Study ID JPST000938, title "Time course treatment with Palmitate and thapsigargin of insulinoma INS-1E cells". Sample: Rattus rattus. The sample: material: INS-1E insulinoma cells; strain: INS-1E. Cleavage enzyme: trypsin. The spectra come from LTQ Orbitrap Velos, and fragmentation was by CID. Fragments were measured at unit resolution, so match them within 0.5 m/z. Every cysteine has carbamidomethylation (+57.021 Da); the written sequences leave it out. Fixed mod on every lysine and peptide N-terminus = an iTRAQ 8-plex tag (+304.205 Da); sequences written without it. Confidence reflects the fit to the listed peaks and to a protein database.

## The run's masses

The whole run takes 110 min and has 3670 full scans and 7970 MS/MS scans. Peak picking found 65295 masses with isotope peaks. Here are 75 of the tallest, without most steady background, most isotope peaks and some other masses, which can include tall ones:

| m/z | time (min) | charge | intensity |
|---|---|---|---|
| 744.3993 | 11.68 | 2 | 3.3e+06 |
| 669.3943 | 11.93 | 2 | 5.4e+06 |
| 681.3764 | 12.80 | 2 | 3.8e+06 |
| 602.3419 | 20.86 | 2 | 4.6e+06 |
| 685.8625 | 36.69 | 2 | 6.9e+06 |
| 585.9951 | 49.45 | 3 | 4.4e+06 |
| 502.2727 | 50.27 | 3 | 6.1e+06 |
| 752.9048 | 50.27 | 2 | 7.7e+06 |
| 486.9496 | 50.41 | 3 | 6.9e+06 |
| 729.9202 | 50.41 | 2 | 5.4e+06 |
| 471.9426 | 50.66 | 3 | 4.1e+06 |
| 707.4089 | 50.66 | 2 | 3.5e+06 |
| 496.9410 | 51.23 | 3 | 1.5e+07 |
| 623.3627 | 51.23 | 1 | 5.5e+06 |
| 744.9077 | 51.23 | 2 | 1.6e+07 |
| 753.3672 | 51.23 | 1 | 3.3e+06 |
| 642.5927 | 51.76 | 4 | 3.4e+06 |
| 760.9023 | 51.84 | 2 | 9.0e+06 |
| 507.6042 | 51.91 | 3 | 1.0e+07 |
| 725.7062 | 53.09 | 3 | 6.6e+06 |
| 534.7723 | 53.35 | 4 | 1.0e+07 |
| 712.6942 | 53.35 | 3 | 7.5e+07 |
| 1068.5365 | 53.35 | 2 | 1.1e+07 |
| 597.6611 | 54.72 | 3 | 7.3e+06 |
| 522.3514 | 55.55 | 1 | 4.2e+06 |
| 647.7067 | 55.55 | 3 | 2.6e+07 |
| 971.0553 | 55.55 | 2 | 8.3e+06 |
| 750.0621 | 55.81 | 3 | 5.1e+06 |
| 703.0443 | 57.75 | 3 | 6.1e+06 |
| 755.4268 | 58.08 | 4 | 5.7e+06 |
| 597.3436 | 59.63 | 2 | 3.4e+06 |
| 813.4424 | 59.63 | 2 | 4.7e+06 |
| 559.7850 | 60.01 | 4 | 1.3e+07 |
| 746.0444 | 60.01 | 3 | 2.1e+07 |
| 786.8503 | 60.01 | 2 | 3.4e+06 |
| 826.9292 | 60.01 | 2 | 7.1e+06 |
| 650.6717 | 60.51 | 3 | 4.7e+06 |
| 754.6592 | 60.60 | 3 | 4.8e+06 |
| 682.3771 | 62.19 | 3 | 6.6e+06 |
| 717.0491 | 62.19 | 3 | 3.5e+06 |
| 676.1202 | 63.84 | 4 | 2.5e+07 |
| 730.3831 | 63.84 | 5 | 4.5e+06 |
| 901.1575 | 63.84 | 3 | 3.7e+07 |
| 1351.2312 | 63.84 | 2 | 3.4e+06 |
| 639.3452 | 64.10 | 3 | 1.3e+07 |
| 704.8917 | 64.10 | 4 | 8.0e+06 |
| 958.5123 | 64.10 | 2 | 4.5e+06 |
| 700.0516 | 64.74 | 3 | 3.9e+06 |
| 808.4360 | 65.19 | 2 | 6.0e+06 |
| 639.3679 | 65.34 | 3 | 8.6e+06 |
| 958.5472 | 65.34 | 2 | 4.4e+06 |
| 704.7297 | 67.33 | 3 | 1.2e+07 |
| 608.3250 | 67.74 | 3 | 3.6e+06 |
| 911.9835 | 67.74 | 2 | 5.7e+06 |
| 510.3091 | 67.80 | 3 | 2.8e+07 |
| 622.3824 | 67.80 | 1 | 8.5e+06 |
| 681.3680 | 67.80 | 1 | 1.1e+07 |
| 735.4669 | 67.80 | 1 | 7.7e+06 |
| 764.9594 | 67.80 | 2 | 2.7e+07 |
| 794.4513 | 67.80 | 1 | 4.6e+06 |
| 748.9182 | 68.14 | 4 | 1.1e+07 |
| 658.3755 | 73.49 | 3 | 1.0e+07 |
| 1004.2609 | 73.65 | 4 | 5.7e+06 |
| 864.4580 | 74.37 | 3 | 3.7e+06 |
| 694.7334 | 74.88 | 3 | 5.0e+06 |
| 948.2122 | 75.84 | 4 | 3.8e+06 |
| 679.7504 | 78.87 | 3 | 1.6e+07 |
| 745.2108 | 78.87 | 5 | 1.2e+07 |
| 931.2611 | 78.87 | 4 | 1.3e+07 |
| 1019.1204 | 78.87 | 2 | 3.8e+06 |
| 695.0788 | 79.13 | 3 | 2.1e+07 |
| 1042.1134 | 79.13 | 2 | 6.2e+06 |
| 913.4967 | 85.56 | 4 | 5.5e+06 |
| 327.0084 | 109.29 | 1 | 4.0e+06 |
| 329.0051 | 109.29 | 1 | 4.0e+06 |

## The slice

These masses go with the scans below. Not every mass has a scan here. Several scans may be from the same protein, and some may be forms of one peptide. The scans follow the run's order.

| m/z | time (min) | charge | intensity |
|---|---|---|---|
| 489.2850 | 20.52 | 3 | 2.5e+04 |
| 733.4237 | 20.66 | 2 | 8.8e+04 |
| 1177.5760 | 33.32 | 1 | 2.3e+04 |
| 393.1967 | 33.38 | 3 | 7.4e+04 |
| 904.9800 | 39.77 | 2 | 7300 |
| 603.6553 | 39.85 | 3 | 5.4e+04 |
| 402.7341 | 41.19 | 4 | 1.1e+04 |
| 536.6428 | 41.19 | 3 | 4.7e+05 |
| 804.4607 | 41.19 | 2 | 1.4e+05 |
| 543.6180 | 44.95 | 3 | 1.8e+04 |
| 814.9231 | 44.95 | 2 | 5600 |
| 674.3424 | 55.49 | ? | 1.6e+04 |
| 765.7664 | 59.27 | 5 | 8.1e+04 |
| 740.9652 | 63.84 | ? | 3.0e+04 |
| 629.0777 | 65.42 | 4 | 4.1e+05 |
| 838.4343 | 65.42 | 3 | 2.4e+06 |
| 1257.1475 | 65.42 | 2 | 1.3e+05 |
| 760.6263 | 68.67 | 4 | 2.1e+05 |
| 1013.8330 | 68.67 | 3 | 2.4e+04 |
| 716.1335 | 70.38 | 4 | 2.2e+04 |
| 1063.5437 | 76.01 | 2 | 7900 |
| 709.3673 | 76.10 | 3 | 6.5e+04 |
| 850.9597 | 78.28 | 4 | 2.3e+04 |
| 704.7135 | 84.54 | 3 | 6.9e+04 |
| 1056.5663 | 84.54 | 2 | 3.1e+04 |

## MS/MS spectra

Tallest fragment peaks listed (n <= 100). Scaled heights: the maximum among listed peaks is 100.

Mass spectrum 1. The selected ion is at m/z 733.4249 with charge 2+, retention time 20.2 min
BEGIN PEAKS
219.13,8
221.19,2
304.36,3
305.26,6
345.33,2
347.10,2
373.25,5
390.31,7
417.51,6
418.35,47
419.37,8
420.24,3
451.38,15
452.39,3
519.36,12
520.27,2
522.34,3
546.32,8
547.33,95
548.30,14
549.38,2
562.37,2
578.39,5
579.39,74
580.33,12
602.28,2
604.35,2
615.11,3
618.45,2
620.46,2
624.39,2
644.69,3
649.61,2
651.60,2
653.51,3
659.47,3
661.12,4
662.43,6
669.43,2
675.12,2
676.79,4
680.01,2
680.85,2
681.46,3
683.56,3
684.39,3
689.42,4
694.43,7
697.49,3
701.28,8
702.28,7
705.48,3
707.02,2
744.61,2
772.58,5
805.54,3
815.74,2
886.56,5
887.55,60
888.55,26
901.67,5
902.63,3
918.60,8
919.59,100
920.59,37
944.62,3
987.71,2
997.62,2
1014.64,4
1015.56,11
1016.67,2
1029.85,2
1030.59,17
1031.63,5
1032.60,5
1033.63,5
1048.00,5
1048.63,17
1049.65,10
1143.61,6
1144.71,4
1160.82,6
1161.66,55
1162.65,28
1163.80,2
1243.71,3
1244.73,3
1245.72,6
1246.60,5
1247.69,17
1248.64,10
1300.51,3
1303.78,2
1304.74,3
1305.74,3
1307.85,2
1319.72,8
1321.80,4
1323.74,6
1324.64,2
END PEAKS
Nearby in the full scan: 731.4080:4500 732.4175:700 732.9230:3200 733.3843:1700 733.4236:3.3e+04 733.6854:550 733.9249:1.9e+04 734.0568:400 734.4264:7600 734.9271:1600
Matched peaks: {"390.31": "a1+", "418.35": "b1+", "419.37": "b1+ isotope", "451.38": "y1+", "452.39": "y1+ isotope", "519.36": "a2+", "522.34": "y2+", "547.33": "b2+", "548.30": "b2+ isotope", "562.37": "y3-NH3+", "579.39": "y3+", "580.33": "y3+ isotope", "694.43": "y4+", "772.58": "b4+", "805.54": "y5-NH3+", "887.55": "b5+", "888.55": "b5+ isotope", "919.59": "y6+", "920.59": "y6+ isotope", "944.62": "b6+", "997.62": "b7-H2O+", "1015.56": "b7+", "1016.67": "b7+ isotope", "1030.59": "y7-H2O+", "1048.63": "y7+", "1049.65": "y7+ isotope"}
Proposed peptides:
- LEPQDGAK (very strong)

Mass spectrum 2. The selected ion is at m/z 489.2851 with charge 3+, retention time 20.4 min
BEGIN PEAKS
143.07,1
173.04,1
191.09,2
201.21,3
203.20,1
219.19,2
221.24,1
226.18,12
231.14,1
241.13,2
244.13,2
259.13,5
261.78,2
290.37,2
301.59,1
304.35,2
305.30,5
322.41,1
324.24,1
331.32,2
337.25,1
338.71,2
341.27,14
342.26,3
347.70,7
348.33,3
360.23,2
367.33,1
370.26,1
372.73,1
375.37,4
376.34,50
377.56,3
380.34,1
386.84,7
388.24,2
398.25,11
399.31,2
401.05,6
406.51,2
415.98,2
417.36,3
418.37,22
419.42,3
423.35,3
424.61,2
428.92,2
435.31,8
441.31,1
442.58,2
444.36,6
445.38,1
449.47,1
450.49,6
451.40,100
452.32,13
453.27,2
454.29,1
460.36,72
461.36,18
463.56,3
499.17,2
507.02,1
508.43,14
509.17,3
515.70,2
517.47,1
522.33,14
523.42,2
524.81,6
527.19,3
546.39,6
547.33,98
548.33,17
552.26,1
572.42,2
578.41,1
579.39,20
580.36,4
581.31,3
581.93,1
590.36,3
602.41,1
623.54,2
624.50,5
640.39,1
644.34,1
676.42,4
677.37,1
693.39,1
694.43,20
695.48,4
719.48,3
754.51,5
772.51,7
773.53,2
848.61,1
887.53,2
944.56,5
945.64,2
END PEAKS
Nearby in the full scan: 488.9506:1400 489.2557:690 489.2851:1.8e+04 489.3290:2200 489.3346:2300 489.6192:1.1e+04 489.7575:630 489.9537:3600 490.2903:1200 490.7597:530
Same neutral mass as scan 1, at another charge and at about the same time. Recurring here: scan 1's b1+, b2+, b4+, b6+, y1+, y2+, y3+ and y4+.
Matched peaks: {"226.18": "y1++", "347.70": "y4++", "386.84": "b4++", "418.37": "b1+", "419.42": "b1+ isotope", "444.36": "b5++", "451.40": "y1+", "452.32": "y1+ isotope", "460.36": "y6++", "508.43": "b7++", "522.33": "y2+", "523.42": "y2+ isotope", "524.81": "y7++", "547.33": "b2+", "548.33": "b2+ isotope", "579.39": "y3+", "580.36": "y3+ isotope", "676.42": "y4-H2O+", "677.37": "y4-H2O+ isotope", "694.43": "y4+", "695.48": "y4+ isotope", "754.51": "b4-H2O+", "772.51": "b4+", "773.53": "b4+ isotope", "944.56": "b6+", "945.64": "b6+ isotope"}
Proposed peptides:
- LEPQDGAK (very strong)

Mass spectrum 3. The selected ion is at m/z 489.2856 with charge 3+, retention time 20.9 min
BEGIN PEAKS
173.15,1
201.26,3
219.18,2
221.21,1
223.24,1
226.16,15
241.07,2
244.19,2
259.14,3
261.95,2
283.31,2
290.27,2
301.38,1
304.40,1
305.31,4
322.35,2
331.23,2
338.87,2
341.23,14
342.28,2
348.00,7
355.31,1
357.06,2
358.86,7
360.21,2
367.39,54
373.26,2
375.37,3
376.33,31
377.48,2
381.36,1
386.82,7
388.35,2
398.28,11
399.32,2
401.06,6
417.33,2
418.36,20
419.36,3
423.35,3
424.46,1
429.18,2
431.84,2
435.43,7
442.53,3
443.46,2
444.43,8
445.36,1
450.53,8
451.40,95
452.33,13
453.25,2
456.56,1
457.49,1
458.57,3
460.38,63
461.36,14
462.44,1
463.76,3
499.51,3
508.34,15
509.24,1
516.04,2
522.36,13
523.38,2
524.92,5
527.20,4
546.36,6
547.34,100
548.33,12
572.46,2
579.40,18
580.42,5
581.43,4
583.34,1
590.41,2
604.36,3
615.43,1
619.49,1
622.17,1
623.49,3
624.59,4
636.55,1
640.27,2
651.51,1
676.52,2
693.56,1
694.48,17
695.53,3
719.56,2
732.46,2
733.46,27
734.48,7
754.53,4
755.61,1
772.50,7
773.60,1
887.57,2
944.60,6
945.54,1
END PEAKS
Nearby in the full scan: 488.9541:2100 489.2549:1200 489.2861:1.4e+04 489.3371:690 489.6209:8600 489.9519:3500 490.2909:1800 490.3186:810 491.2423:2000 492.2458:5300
The same neutral mass as scan 1, at another charge. Shared peaks include that scan's b1+, b2+, b4+, b6+, y1+, y2+, y3+ and y4+.
Matched peaks: {"226.16": "y1++", "386.82": "b4++", "418.36": "b1+", "419.36": "b1+ isotope", "451.40": "y1+", "452.33": "y1+ isotope", "460.38": "y6++", "508.34": "b7++", "522.36": "y2+", "523.38": "y2+ isotope", "524.92": "y7++", "547.34": "b2+", "548.33": "b2+ isotope", "579.40": "y3+", "580.42": "y3+ isotope", "694.48": "y4+", "695.53": "y4+ isotope", "754.53": "b4-H2O+", "755.61": "b4-H2O+ isotope", "772.50": "b4+", "773.60": "b4+ isotope", "944.60": "b6+", "945.54": "b6+ isotope"}
Proposed peptides:
- LEPQDGAK (very strong)

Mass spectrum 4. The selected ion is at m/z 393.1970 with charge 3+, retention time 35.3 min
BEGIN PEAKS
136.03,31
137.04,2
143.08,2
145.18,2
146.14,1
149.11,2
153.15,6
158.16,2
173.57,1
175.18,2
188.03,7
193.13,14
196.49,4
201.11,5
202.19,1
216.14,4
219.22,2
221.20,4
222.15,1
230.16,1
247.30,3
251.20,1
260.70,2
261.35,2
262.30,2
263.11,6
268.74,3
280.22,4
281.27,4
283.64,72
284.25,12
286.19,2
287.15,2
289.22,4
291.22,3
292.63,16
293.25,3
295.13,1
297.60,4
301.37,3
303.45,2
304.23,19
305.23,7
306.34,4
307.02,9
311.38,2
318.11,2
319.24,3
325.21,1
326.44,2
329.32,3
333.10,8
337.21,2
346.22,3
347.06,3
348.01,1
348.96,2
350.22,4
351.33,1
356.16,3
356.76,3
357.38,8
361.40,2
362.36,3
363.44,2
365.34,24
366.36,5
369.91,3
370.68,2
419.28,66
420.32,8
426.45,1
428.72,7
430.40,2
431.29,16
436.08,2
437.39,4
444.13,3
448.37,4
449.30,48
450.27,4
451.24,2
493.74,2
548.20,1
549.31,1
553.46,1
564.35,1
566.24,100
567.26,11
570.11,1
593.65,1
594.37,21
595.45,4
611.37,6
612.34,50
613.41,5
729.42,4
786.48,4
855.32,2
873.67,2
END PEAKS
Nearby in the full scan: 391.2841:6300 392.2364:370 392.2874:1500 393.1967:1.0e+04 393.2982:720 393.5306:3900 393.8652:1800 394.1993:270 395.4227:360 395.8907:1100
Matched peaks: {"136.03": "immonium Y", "175.18": "y1+", "283.64": "y4++", "304.23": "y2+", "365.34": "y5++", "419.28": "y3+", "420.32": "y3+ isotope", "431.29": "b2-H2O+", "449.30": "b2+", "450.27": "b2+ isotope", "566.24": "y4+", "567.26": "y4+ isotope", "594.37": "b3-H2O+", "595.45": "b3-H2O+ isotope", "612.34": "b3+", "613.41": "b3+ isotope", "729.42": "y5+", "786.48": "y6+"}
Proposed peptides:
- SGYFDER (very strong)

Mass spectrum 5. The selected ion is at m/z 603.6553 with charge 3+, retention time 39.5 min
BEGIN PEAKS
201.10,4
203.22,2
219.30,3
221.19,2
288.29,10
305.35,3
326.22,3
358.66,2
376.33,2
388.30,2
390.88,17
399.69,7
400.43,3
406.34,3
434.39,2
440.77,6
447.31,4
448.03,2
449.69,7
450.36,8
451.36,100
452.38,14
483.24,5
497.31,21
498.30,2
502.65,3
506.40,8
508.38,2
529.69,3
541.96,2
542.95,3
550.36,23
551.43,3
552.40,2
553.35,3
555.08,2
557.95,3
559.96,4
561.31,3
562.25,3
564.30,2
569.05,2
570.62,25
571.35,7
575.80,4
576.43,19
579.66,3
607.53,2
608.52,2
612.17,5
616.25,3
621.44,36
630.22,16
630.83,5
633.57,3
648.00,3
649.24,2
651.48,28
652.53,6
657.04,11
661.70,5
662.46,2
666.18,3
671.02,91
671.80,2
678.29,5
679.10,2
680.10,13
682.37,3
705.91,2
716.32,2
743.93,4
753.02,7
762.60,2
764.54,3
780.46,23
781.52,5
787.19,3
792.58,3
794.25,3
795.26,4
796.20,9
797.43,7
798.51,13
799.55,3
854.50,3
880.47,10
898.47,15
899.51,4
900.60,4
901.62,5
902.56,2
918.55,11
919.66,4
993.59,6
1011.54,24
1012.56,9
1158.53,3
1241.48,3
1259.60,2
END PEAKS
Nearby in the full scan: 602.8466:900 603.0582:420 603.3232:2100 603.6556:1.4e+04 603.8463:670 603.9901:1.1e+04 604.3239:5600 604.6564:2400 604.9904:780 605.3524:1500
Matched peaks: {"406.34": "b1+", "451.36": "y1+", "452.38": "y1+ isotope", "497.31": "b6-H2O++", "506.40": "b6++", "550.36": "y2+", "551.43": "y2+ isotope", "553.35": "b2+", "621.44": "b8-H2O++", "630.22": "b8++", "651.48": "y3+", "652.53": "y3+ isotope", "671.02": "b9-H2O++", "680.10": "b9++", "682.37": "b3+", "780.46": "y4-H2O+", "798.51": "y4+", "799.55": "y4+ isotope", "880.47": "b5-H2O+", "898.47": "b5+", "899.51": "b5+ isotope", "1011.54": "b6+", "1158.53": "b7+", "1259.60": "b8+"}
Proposed peptides:
- TM[Oxidation]EDTLM[Oxidation]TVK (very strong)

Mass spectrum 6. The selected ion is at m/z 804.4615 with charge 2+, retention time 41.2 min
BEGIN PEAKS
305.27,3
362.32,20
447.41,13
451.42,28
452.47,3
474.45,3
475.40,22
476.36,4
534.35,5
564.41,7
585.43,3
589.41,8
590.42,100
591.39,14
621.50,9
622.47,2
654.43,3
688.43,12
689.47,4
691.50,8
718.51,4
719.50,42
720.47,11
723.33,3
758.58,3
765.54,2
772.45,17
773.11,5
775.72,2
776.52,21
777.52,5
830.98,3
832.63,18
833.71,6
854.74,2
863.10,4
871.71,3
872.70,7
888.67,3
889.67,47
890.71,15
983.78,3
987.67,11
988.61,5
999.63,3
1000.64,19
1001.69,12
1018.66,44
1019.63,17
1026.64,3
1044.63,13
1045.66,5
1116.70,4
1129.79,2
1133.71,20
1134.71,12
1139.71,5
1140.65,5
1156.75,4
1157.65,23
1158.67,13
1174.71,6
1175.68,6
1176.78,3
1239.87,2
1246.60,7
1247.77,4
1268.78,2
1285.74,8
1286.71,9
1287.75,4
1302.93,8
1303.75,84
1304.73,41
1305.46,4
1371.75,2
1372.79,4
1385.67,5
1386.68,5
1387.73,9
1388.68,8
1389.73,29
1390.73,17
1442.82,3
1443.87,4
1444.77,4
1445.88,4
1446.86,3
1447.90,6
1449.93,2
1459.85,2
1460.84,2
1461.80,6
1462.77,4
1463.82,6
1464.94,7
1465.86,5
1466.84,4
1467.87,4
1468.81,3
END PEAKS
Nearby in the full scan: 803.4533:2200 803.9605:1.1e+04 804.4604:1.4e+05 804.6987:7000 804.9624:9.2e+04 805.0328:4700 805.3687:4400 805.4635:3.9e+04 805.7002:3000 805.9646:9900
Matched peaks: {"362.32": "b1+", "447.41": "a2+", "451.42": "y1+", "452.47": "y1+ isotope", "475.40": "b2+", "476.36": "b2+ isotope", "564.41": "y2+", "590.42": "b3+", "591.39": "b3+ isotope", "621.50": "y3+", "622.47": "y3+ isotope", "691.50": "a4+", "718.51": "y4-NH3+", "719.50": "b4+", "720.47": "b4+ isotope", "758.58": "b5-H2O+", "776.52": "b5+", "777.52": "b5+ isotope", "832.63": "y5+", "833.71": "y5+ isotope", "872.70": "y6-NH3+", "889.67": "y6+", "890.71": "y6+ isotope", "987.67": "b7+", "988.61": "b7+ isotope", "1000.64": "y7-H2O+", "1018.66": "y7+", "1019.63": "y7+ isotope", "1026.64": "b8-H2O+", "1044.63": "b8+", "1045.66": "b8+ isotope", "1116.70": "y8-NH3+", "1133.71": "y8+", "1134.71": "y8+ isotope", "1139.71": "b9-H2O+", "1157.65": "b9+", "1158.67": "b9+ isotope"}
Proposed peptides:
- GIDEGPNGLK (very strong)

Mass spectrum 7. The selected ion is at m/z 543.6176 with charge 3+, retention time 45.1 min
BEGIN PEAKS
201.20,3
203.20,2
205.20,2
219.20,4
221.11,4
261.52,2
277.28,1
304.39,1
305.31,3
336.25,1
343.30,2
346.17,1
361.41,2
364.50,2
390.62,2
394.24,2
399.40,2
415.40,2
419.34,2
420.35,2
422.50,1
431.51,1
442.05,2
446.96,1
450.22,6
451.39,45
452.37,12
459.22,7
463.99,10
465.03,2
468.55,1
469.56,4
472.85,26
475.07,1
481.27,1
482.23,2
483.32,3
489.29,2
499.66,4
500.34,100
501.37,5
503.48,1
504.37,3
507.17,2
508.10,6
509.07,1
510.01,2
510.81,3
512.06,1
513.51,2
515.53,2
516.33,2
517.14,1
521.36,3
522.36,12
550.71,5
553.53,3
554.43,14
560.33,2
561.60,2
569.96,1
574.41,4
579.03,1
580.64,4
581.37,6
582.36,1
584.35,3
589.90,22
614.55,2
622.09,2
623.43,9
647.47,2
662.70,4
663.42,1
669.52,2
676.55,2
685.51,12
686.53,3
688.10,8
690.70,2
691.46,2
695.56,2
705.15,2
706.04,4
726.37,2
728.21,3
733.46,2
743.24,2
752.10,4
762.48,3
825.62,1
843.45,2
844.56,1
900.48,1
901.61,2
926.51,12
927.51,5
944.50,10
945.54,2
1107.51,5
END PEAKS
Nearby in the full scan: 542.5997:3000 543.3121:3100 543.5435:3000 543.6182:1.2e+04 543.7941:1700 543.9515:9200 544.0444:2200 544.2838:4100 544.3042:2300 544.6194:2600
Matched peaks: {"343.30": "y3++", "451.39": "y1+", "463.99": "b5-H2O++", "472.85": "b5++", "504.37": "y2-H2O+", "522.36": "y2+", "554.43": "b6++", "581.37": "b2+", "582.36": "b2+ isotope", "685.51": "y3+", "686.53": "y3+ isotope", "926.51": "b5-H2O+", "927.51": "b5-H2O+ isotope", "944.50": "b5+", "945.54": "b5+ isotope", "1107.51": "b6+"}
Proposed peptides:
- FEM[Oxidation]DTYAK (very strong)

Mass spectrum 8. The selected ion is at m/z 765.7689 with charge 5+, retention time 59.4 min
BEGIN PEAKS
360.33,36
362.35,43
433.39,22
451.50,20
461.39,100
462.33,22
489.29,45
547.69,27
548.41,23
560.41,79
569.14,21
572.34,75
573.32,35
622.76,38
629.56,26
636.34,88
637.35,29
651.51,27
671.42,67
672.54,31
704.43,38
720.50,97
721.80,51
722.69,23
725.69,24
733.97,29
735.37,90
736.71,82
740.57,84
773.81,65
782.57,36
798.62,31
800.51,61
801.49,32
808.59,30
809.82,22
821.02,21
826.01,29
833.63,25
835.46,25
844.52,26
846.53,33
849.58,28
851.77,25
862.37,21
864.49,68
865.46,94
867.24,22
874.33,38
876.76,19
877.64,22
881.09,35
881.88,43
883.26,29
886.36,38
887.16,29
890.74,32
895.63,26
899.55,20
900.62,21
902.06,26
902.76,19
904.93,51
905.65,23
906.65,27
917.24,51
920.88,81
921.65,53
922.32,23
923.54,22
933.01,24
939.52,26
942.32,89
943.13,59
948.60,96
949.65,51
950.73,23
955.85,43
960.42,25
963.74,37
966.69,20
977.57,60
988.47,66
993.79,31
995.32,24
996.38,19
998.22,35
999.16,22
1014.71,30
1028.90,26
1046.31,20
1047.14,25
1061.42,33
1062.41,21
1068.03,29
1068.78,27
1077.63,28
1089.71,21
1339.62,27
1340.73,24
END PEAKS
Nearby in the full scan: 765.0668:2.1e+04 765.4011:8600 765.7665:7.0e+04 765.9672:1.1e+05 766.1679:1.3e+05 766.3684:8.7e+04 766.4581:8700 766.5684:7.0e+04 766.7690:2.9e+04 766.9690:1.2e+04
Matched peaks: {"360.33": "y3+", "362.35": "b1+", "433.39": "a2+", "461.39": "b2+", "462.33": "b2+ isotope", "489.29": "y4+", "560.41": "b3+", "636.34": "y5+", "637.35": "y5+ isotope", "720.50": "b4+", "735.37": "y6+", "833.63": "b5+", "864.49": "y7+", "902.76": "y15++", "948.60": "b6+", "949.65": "b6+ isotope", "1077.63": "b7+", "1339.62": "b9+", "1340.73": "b9+ isotope"}
Proposed peptides:
- GVVCIDEFDKM[Dioxidation]SDMDRTAIHEVM[Oxidation]EQGR (weak)
- GVVCIDEFDKMSDM[Dioxidation]DRTAIHEVM[Oxidation]EQGR (very weak)
The fragments leave the site open.

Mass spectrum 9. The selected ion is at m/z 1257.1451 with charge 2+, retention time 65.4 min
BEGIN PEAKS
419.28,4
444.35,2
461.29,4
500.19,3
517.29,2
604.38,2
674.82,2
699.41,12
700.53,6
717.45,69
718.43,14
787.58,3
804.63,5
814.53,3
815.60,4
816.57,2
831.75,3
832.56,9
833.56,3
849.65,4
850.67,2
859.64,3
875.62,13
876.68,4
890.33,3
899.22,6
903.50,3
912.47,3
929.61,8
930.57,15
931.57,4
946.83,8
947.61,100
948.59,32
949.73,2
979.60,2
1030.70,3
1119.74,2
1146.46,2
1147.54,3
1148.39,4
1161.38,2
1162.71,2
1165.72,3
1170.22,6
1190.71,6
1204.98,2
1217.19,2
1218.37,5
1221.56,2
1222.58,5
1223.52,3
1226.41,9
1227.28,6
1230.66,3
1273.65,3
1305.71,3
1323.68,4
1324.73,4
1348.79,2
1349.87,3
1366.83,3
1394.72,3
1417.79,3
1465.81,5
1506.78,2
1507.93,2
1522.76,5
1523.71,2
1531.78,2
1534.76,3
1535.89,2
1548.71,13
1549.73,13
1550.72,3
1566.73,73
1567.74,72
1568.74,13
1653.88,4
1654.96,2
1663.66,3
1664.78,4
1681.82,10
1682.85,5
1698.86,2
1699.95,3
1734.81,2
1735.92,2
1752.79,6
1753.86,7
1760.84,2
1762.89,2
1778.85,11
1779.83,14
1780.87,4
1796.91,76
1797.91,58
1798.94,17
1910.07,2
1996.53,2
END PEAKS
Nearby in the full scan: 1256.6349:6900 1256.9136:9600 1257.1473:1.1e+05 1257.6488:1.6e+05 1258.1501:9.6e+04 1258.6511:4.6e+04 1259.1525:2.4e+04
Matched peaks: {"461.29": "b1+", "517.29": "y4+", "604.38": "y5+", "699.41": "y6-H2O+", "700.53": "y6-H2O+ isotope", "717.45": "y6+", "718.43": "y6+ isotope", "804.63": "a6+", "815.60": "b6-NH3+", "816.57": "b6-NH3+ isotope", "832.56": "b6+ or y7+", "929.61": "b7-H2O+", "930.57": "b7-NH3+", "931.57": "b7-NH3+ isotope", "947.61": "b7+", "948.59": "b7+ isotope", "979.60": "y8+", "1030.70": "b8-H2O+", "1119.74": "b9+", "1147.54": "y10-H2O+", "1162.71": "a10+", "1165.72": "y10+", "1190.71": "b10+", "1222.58": "y11+", "1223.52": "y11+ isotope", "1273.65": "b11-H2O+", "1305.71": "y12-H2O+", "1323.68": "y12+", "1324.73": "y12+ isotope", "1348.79": "b12+", "1394.72": "y13+", "1417.79": "b13-H2O+", "1465.81": "y14+", "1534.76": "b14+", "1535.89": "b14+ isotope", "1549.73": "y15-NH3+", "1550.72": "y15-NH3+ isotope", "1566.73": "y15+", "1567.74": "y15+ isotope", "1681.82": "y16+", "1682.85": "y16+ isotope", "1762.89": "y17-H2O+", "1778.85": "b16-H2O+", "1779.83": "b16-NH3+", "1796.91": "b16+", "1797.91": "b16+ isotope", "1910.07": "b17+"}
Proposed peptides:
- RGTGGVDTAATGSVFDISNLDR (very strong)

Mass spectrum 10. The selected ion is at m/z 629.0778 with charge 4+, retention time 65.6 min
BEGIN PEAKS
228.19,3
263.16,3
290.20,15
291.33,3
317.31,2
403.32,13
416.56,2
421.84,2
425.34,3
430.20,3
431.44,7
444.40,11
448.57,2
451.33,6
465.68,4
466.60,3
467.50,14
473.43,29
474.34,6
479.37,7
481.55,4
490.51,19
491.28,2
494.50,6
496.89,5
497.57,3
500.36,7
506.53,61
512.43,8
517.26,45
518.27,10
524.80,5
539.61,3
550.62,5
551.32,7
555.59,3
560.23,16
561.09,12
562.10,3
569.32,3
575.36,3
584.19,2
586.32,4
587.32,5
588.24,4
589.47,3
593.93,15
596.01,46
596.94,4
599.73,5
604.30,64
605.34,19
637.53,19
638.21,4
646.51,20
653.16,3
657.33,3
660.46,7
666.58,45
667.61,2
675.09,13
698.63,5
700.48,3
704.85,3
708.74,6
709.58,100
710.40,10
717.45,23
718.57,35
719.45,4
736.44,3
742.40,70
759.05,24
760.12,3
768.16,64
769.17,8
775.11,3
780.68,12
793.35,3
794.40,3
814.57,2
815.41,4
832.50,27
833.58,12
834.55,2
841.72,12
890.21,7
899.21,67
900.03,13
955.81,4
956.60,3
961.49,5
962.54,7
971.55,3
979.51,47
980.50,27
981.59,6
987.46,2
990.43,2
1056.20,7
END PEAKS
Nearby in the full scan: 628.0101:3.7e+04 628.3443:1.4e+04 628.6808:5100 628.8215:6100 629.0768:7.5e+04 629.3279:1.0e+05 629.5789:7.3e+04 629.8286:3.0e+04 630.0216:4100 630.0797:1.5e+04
Same neutral mass as scan 9, in a different charge state and at about the same time. Shared peaks include scan 9's y4+, y5+, y6+ and y8+.
Matched peaks: {"290.20": "y2+", "403.32": "y3+", "490.51": "y8++ or a2+", "517.26": "y4+", "560.23": "b9++", "586.32": "y5-H2O+", "596.01": "b10++", "604.30": "y5+", "605.34": "y5+ isotope", "637.53": "b11-H2O++", "646.51": "b11++", "675.09": "b12++", "709.58": "b13-H2O++", "717.45": "y6+", "718.57": "b13++", "759.05": "b14-H2O++", "768.16": "b14++", "832.50": "b6+ or y7+", "841.72": "y16++ or b15++", "899.21": "b16++", "961.49": "y8-H2O+", "979.51": "y8+", "980.50": "y8+ isotope"}
Proposed peptides:
- RGTGGVDTAATGSVFDISNLDR (very strong)

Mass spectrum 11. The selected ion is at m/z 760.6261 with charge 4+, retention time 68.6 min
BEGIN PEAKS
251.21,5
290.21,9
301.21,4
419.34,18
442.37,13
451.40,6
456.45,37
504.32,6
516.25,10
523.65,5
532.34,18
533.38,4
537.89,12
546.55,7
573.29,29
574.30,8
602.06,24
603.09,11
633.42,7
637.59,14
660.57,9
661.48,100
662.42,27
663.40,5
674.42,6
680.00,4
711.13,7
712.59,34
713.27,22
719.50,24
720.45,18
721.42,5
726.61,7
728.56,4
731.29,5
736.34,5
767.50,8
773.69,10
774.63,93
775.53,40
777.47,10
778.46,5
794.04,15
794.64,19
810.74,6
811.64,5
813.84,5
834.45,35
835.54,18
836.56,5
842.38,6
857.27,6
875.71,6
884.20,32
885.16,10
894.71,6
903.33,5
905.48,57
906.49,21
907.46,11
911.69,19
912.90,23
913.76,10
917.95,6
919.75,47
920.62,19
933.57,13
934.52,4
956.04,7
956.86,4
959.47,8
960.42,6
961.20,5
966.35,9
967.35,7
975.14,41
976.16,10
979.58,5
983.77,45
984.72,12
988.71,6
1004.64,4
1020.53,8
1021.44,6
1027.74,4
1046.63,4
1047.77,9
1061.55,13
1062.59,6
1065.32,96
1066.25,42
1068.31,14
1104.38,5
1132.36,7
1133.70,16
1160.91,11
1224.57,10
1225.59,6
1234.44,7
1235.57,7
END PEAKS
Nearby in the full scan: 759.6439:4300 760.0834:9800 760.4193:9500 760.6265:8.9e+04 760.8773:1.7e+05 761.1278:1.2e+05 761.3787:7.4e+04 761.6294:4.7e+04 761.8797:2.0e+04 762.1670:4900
Matched peaks: {"290.21": "y2+", "419.34": "b1+ or y3+", "456.45": "b5++", "516.25": "y4+", "532.34": "b2+", "533.38": "b2+ isotope", "537.89": "b6++", "573.29": "y5+", "574.30": "y5+ isotope", "602.06": "b7++", "633.42": "a3+", "637.59": "b8++", "661.48": "b3+", "662.42": "b3+ isotope", "712.59": "b15+++", "720.45": "y6+", "721.42": "y6+ isotope", "767.50": "b10++", "774.63": "b4+", "775.53": "b4+ isotope", "777.47": "y7+", "778.46": "y7+ isotope", "794.04": "y21+++", "834.45": "y8+", "835.54": "y8+ isotope", "884.20": "y16++", "905.48": "y9+", "906.49": "y9+ isotope", "911.69": "b5+", "919.75": "y17++", "983.77": "y18++", "1020.53": "y10+", "1021.44": "y10+ isotope", "1046.63": "a6+", "1065.32": "y19++", "1068.31": "b15++", "1132.36": "b17++", "1133.70": "y20++", "1160.91": "b18++", "1235.57": "y12+"}
Proposed peptides:
- NLELHYQAFLRDSQDAGGFGPEDR (very strong)

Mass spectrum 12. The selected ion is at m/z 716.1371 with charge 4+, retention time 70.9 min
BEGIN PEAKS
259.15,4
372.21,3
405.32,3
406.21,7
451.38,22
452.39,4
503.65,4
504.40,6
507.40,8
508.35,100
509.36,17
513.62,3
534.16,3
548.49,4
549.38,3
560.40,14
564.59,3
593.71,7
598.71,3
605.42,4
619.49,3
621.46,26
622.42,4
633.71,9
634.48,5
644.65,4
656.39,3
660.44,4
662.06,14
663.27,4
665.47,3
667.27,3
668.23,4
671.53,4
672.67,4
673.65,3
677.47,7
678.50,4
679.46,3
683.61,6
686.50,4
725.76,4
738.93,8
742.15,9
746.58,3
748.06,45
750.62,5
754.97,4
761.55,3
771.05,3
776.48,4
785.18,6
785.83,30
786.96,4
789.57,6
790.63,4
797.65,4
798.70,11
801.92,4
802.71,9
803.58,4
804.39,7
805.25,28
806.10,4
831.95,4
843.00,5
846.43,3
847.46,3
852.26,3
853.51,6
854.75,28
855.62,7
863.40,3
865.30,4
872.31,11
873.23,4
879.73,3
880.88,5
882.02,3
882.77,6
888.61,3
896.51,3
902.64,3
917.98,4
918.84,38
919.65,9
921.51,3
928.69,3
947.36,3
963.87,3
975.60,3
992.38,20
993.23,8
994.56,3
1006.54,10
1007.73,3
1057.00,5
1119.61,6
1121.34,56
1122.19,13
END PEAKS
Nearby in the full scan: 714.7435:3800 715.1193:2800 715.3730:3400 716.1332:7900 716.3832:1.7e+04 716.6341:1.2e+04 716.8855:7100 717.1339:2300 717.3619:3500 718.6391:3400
Matched peaks: {"451.38": "y1+", "452.39": "y1+ isotope", "508.35": "y2+", "509.36": "y2+ isotope", "560.40": "b7++", "621.46": "y3+", "622.42": "y3+ isotope", "754.97": "y10++", "798.70": "y11++", "805.25": "b11++", "854.75": "b12++", "872.31": "y12++", "918.84": "b13++", "992.38": "b14++", "1006.54": "b6+", "1007.73": "b6+ isotope", "1119.61": "b7+", "1121.34": "b16++"}
Proposed peptides:
- SQVEEELFSVRVQM[Oxidation]EELGK (strong)

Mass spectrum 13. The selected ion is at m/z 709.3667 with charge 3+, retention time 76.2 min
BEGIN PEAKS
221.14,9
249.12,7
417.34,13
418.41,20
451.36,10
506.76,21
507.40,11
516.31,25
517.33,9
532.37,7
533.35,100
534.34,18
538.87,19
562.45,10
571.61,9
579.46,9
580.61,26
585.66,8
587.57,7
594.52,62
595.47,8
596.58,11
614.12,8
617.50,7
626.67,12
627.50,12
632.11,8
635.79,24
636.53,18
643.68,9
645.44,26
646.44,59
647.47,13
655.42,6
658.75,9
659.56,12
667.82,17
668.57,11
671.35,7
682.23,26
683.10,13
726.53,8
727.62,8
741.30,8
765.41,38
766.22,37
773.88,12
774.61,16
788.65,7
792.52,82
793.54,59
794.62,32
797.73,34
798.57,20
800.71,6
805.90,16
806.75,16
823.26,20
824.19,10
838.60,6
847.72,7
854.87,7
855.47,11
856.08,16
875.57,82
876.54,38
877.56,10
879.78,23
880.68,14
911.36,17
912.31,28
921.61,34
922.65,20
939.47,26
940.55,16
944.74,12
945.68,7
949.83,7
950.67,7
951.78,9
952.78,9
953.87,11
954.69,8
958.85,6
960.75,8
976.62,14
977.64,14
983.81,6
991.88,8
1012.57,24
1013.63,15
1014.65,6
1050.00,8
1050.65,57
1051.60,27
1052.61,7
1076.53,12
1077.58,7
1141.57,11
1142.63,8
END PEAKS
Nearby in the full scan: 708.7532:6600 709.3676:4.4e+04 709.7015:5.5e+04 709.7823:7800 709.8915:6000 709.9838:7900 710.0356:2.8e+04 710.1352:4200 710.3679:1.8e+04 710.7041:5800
Matched peaks: {"417.34": "y3+", "418.41": "b1+", "516.31": "y4+", "517.33": "y4+ isotope", "533.35": "b2+", "534.34": "b2+ isotope", "538.87": "y8++", "594.52": "b7++", "645.44": "y5+", "646.44": "b3+", "647.47": "b3+ isotope", "741.30": "b9++ or y11++", "792.52": "y6+", "797.73": "y12++", "805.90": "b10++", "854.87": "y13++", "912.31": "b12++", "921.61": "b5+", "922.65": "b5+ isotope", "939.47": "y7+", "940.55": "y7+ isotope", "976.62": "b13++", "1050.65": "b6+", "1051.60": "b6+ isotope", "1076.53": "y8+", "1077.58": "y8+ isotope"}
Proposed peptides:
- LDLFQEHM[Oxidation]FEVLER (very strong)

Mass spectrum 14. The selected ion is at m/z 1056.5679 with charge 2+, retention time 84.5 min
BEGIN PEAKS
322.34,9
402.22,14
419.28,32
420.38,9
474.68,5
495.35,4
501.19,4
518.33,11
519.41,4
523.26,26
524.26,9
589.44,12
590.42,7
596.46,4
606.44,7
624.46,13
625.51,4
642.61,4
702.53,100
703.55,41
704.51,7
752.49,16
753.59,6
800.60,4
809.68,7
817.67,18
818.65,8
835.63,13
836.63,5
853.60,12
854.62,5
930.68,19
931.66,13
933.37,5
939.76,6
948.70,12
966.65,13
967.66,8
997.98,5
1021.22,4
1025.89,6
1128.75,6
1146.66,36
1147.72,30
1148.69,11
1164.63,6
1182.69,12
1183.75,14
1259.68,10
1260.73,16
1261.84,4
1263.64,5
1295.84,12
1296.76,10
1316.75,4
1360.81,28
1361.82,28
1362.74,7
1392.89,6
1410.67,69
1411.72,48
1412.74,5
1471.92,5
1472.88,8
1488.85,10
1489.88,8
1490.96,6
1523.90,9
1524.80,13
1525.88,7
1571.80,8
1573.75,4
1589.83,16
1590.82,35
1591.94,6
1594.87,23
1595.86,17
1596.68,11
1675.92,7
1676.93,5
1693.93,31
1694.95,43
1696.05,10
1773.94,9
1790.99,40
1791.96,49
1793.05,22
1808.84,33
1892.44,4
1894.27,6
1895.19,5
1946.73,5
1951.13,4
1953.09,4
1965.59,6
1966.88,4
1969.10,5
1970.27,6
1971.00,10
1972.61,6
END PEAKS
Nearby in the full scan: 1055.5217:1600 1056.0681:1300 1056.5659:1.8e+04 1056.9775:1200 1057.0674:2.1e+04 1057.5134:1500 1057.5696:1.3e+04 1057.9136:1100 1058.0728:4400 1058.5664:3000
Matched peaks: {"322.34": "y2+", "402.22": "y3-NH3+", "419.28": "y3+", "420.38": "y3+ isotope", "495.35": "a1+", "501.19": "y4-NH3+", "518.33": "y4+", "519.41": "y4+ isotope", "523.26": "b1+", "524.26": "b1+ isotope", "589.44": "y5+", "596.46": "a2+", "606.44": "b2-H2O+", "624.46": "b2+", "625.51": "b2+ isotope", "702.53": "y6+", "703.55": "y6+ isotope", "752.49": "b3+", "753.59": "b3+ isotope", "800.60": "y7-NH3+", "817.67": "y7+", "818.65": "y7+ isotope", "835.63": "b4-H2O+", "853.60": "b4+", "854.62": "b4+ isotope", "930.68": "y8+", "931.66": "y8+ isotope", "948.70": "b5-H2O+", "966.65": "b5+", "967.66": "b5+ isotope", "1128.75": "y10-H2O+", "1146.66": "y10+", "1147.72": "y10+ isotope", "1164.63": "b7-H2O+", "1182.69": "b7+", "1259.68": "y11+", "1295.84": "b8+", "1296.76": "b8+ isotope", "1360.81": "y12+", "1361.82": "y12+ isotope", "1392.89": "b9-H2O+", "1410.67": "b9+", "1411.72": "b9+ isotope", "1471.92": "y13-NH3+", "1488.85": "y13+", "1489.88": "y13+ isotope", "1523.90": "b10+", "1571.80": "y14-H2O+", "1589.83": "y14+", "1594.87": "b11+", "1595.86": "b11+ isotope", "1675.92": "b12-H2O+", "1693.93": "b12+", "1773.94": "b13-NH3+", "1790.99": "b13+", "1791.96": "b13+ isotope"}
Proposed peptides:
- W[Dioxidation]TQTLSELDLAVPFR (strong)

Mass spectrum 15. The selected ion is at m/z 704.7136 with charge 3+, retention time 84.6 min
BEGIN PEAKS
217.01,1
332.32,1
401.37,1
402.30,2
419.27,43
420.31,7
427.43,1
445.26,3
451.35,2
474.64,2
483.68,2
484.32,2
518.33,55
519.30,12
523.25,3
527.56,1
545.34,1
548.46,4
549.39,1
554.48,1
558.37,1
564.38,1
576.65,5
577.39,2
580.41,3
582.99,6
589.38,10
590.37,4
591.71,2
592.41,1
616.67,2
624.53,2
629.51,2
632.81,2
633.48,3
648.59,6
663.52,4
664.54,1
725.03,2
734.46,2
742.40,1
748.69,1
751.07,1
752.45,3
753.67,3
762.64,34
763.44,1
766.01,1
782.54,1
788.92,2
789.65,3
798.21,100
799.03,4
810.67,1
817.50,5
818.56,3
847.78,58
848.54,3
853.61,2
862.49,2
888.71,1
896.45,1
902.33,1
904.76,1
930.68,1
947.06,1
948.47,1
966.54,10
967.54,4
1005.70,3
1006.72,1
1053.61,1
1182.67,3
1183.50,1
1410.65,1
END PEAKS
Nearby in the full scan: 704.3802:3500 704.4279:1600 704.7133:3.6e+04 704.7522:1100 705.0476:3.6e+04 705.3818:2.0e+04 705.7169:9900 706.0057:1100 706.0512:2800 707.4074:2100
The same neutral mass as scan 14, in a different charge state and at about the same time. Recurring here: that scan's b3+, b4+, b5+, b7+, y3+, y4+, y5+ and y7+.
Matched peaks: {"419.27": "y3+", "420.31": "y3+ isotope", "518.33": "y4+", "519.30": "y4+ isotope", "523.25": "b1+", "582.99": "b7-H2O++", "589.38": "y5+", "590.37": "y5+ isotope", "648.59": "b8++", "752.45": "b3+", "762.64": "b10++", "798.21": "b11++", "817.50": "y7+", "818.56": "y7+ isotope", "847.78": "b12++", "853.61": "b4+", "966.54": "b5+", "967.54": "b5+ isotope", "1182.67": "b7+", "1183.50": "b7+ isotope"}
Proposed peptides:
- W[Dioxidation]TQTLSELDLAVPFR (strong)

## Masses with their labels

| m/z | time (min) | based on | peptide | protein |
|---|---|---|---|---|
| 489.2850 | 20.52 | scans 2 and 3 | LEPQDGAK | Ermp1 |
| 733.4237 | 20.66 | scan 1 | LEPQDGAK | Ermp1 |
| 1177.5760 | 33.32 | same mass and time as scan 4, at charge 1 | SGYFDER | Ckmt1 |
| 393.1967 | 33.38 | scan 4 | SGYFDER | Ckmt1 |
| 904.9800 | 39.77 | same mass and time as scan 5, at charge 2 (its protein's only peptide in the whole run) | TM[Oxidation]EDTLM[Oxidation]TVK | Arfip2 (rests on one peptide) |
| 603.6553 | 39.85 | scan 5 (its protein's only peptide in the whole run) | TM[Oxidation]EDTLM[Oxidation]TVK | Arfip2 (rests on one peptide) |
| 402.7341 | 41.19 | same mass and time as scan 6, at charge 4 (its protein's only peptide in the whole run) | GIDEGPNGLK | Gpd1 (rests on one peptide) |
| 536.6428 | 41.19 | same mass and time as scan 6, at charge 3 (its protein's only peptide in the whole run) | GIDEGPNGLK | Gpd1 (rests on one peptide) |
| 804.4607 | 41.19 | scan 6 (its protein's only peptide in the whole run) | GIDEGPNGLK | Gpd1 (rests on one peptide) |
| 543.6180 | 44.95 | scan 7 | FEM[Oxidation]DTYAK | Nbeal2 |
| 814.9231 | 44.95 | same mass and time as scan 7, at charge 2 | FEM[Oxidation]DTYAK | Nbeal2 |
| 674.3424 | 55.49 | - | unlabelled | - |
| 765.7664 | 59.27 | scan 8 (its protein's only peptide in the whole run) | GVVCIDEFDKM[Dioxidation]SDMDRTAIHEVM[Oxidation]EQGR (site uncertain) | Mcm3 (rests on one peptide) |
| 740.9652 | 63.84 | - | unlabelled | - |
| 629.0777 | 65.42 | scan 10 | RGTGGVDTAATGSVFDISNLDR | Ckmt1 |
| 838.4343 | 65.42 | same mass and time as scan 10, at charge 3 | RGTGGVDTAATGSVFDISNLDR | Ckmt1 |
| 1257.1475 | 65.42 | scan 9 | RGTGGVDTAATGSVFDISNLDR | Ckmt1 |
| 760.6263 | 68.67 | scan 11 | NLELHYQAFLRDSQDAGGFGPEDR | Plec |
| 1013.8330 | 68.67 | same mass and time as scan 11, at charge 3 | NLELHYQAFLRDSQDAGGFGPEDR | Plec |
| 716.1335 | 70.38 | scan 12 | SQVEEELFSVRVQM[Oxidation]EELGK | Plec |
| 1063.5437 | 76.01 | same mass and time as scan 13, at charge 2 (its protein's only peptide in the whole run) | LDLFQEHM[Oxidation]FEVLER | Pbrm1 (rests on one peptide) |
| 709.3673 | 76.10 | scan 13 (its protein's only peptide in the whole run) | LDLFQEHM[Oxidation]FEVLER | Pbrm1 (rests on one peptide) |
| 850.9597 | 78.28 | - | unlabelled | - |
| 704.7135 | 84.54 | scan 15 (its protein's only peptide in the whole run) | W[Dioxidation]TQTLSELDLAVPFR | Nudc (rests on one peptide) |
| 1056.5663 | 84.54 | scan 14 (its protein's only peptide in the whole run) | W[Dioxidation]TQTLSELDLAVPFR | Nudc (rests on one peptide) |

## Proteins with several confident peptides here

- Scans 4, 9 and 10: 2 peptides of Creatine kinase U-type, mitochondrial (Ckmt1, Q5BJT9, Rattus norvegicus). These scans cover residues 152-158 and 354-375 of its 418 residues.
- Scans 11 and 12: 2 peptides of Plectin (Plec, P30427, Rattus norvegicus). These scans cover residues 1068-1091 and 2364-2382 of its 4687 residues.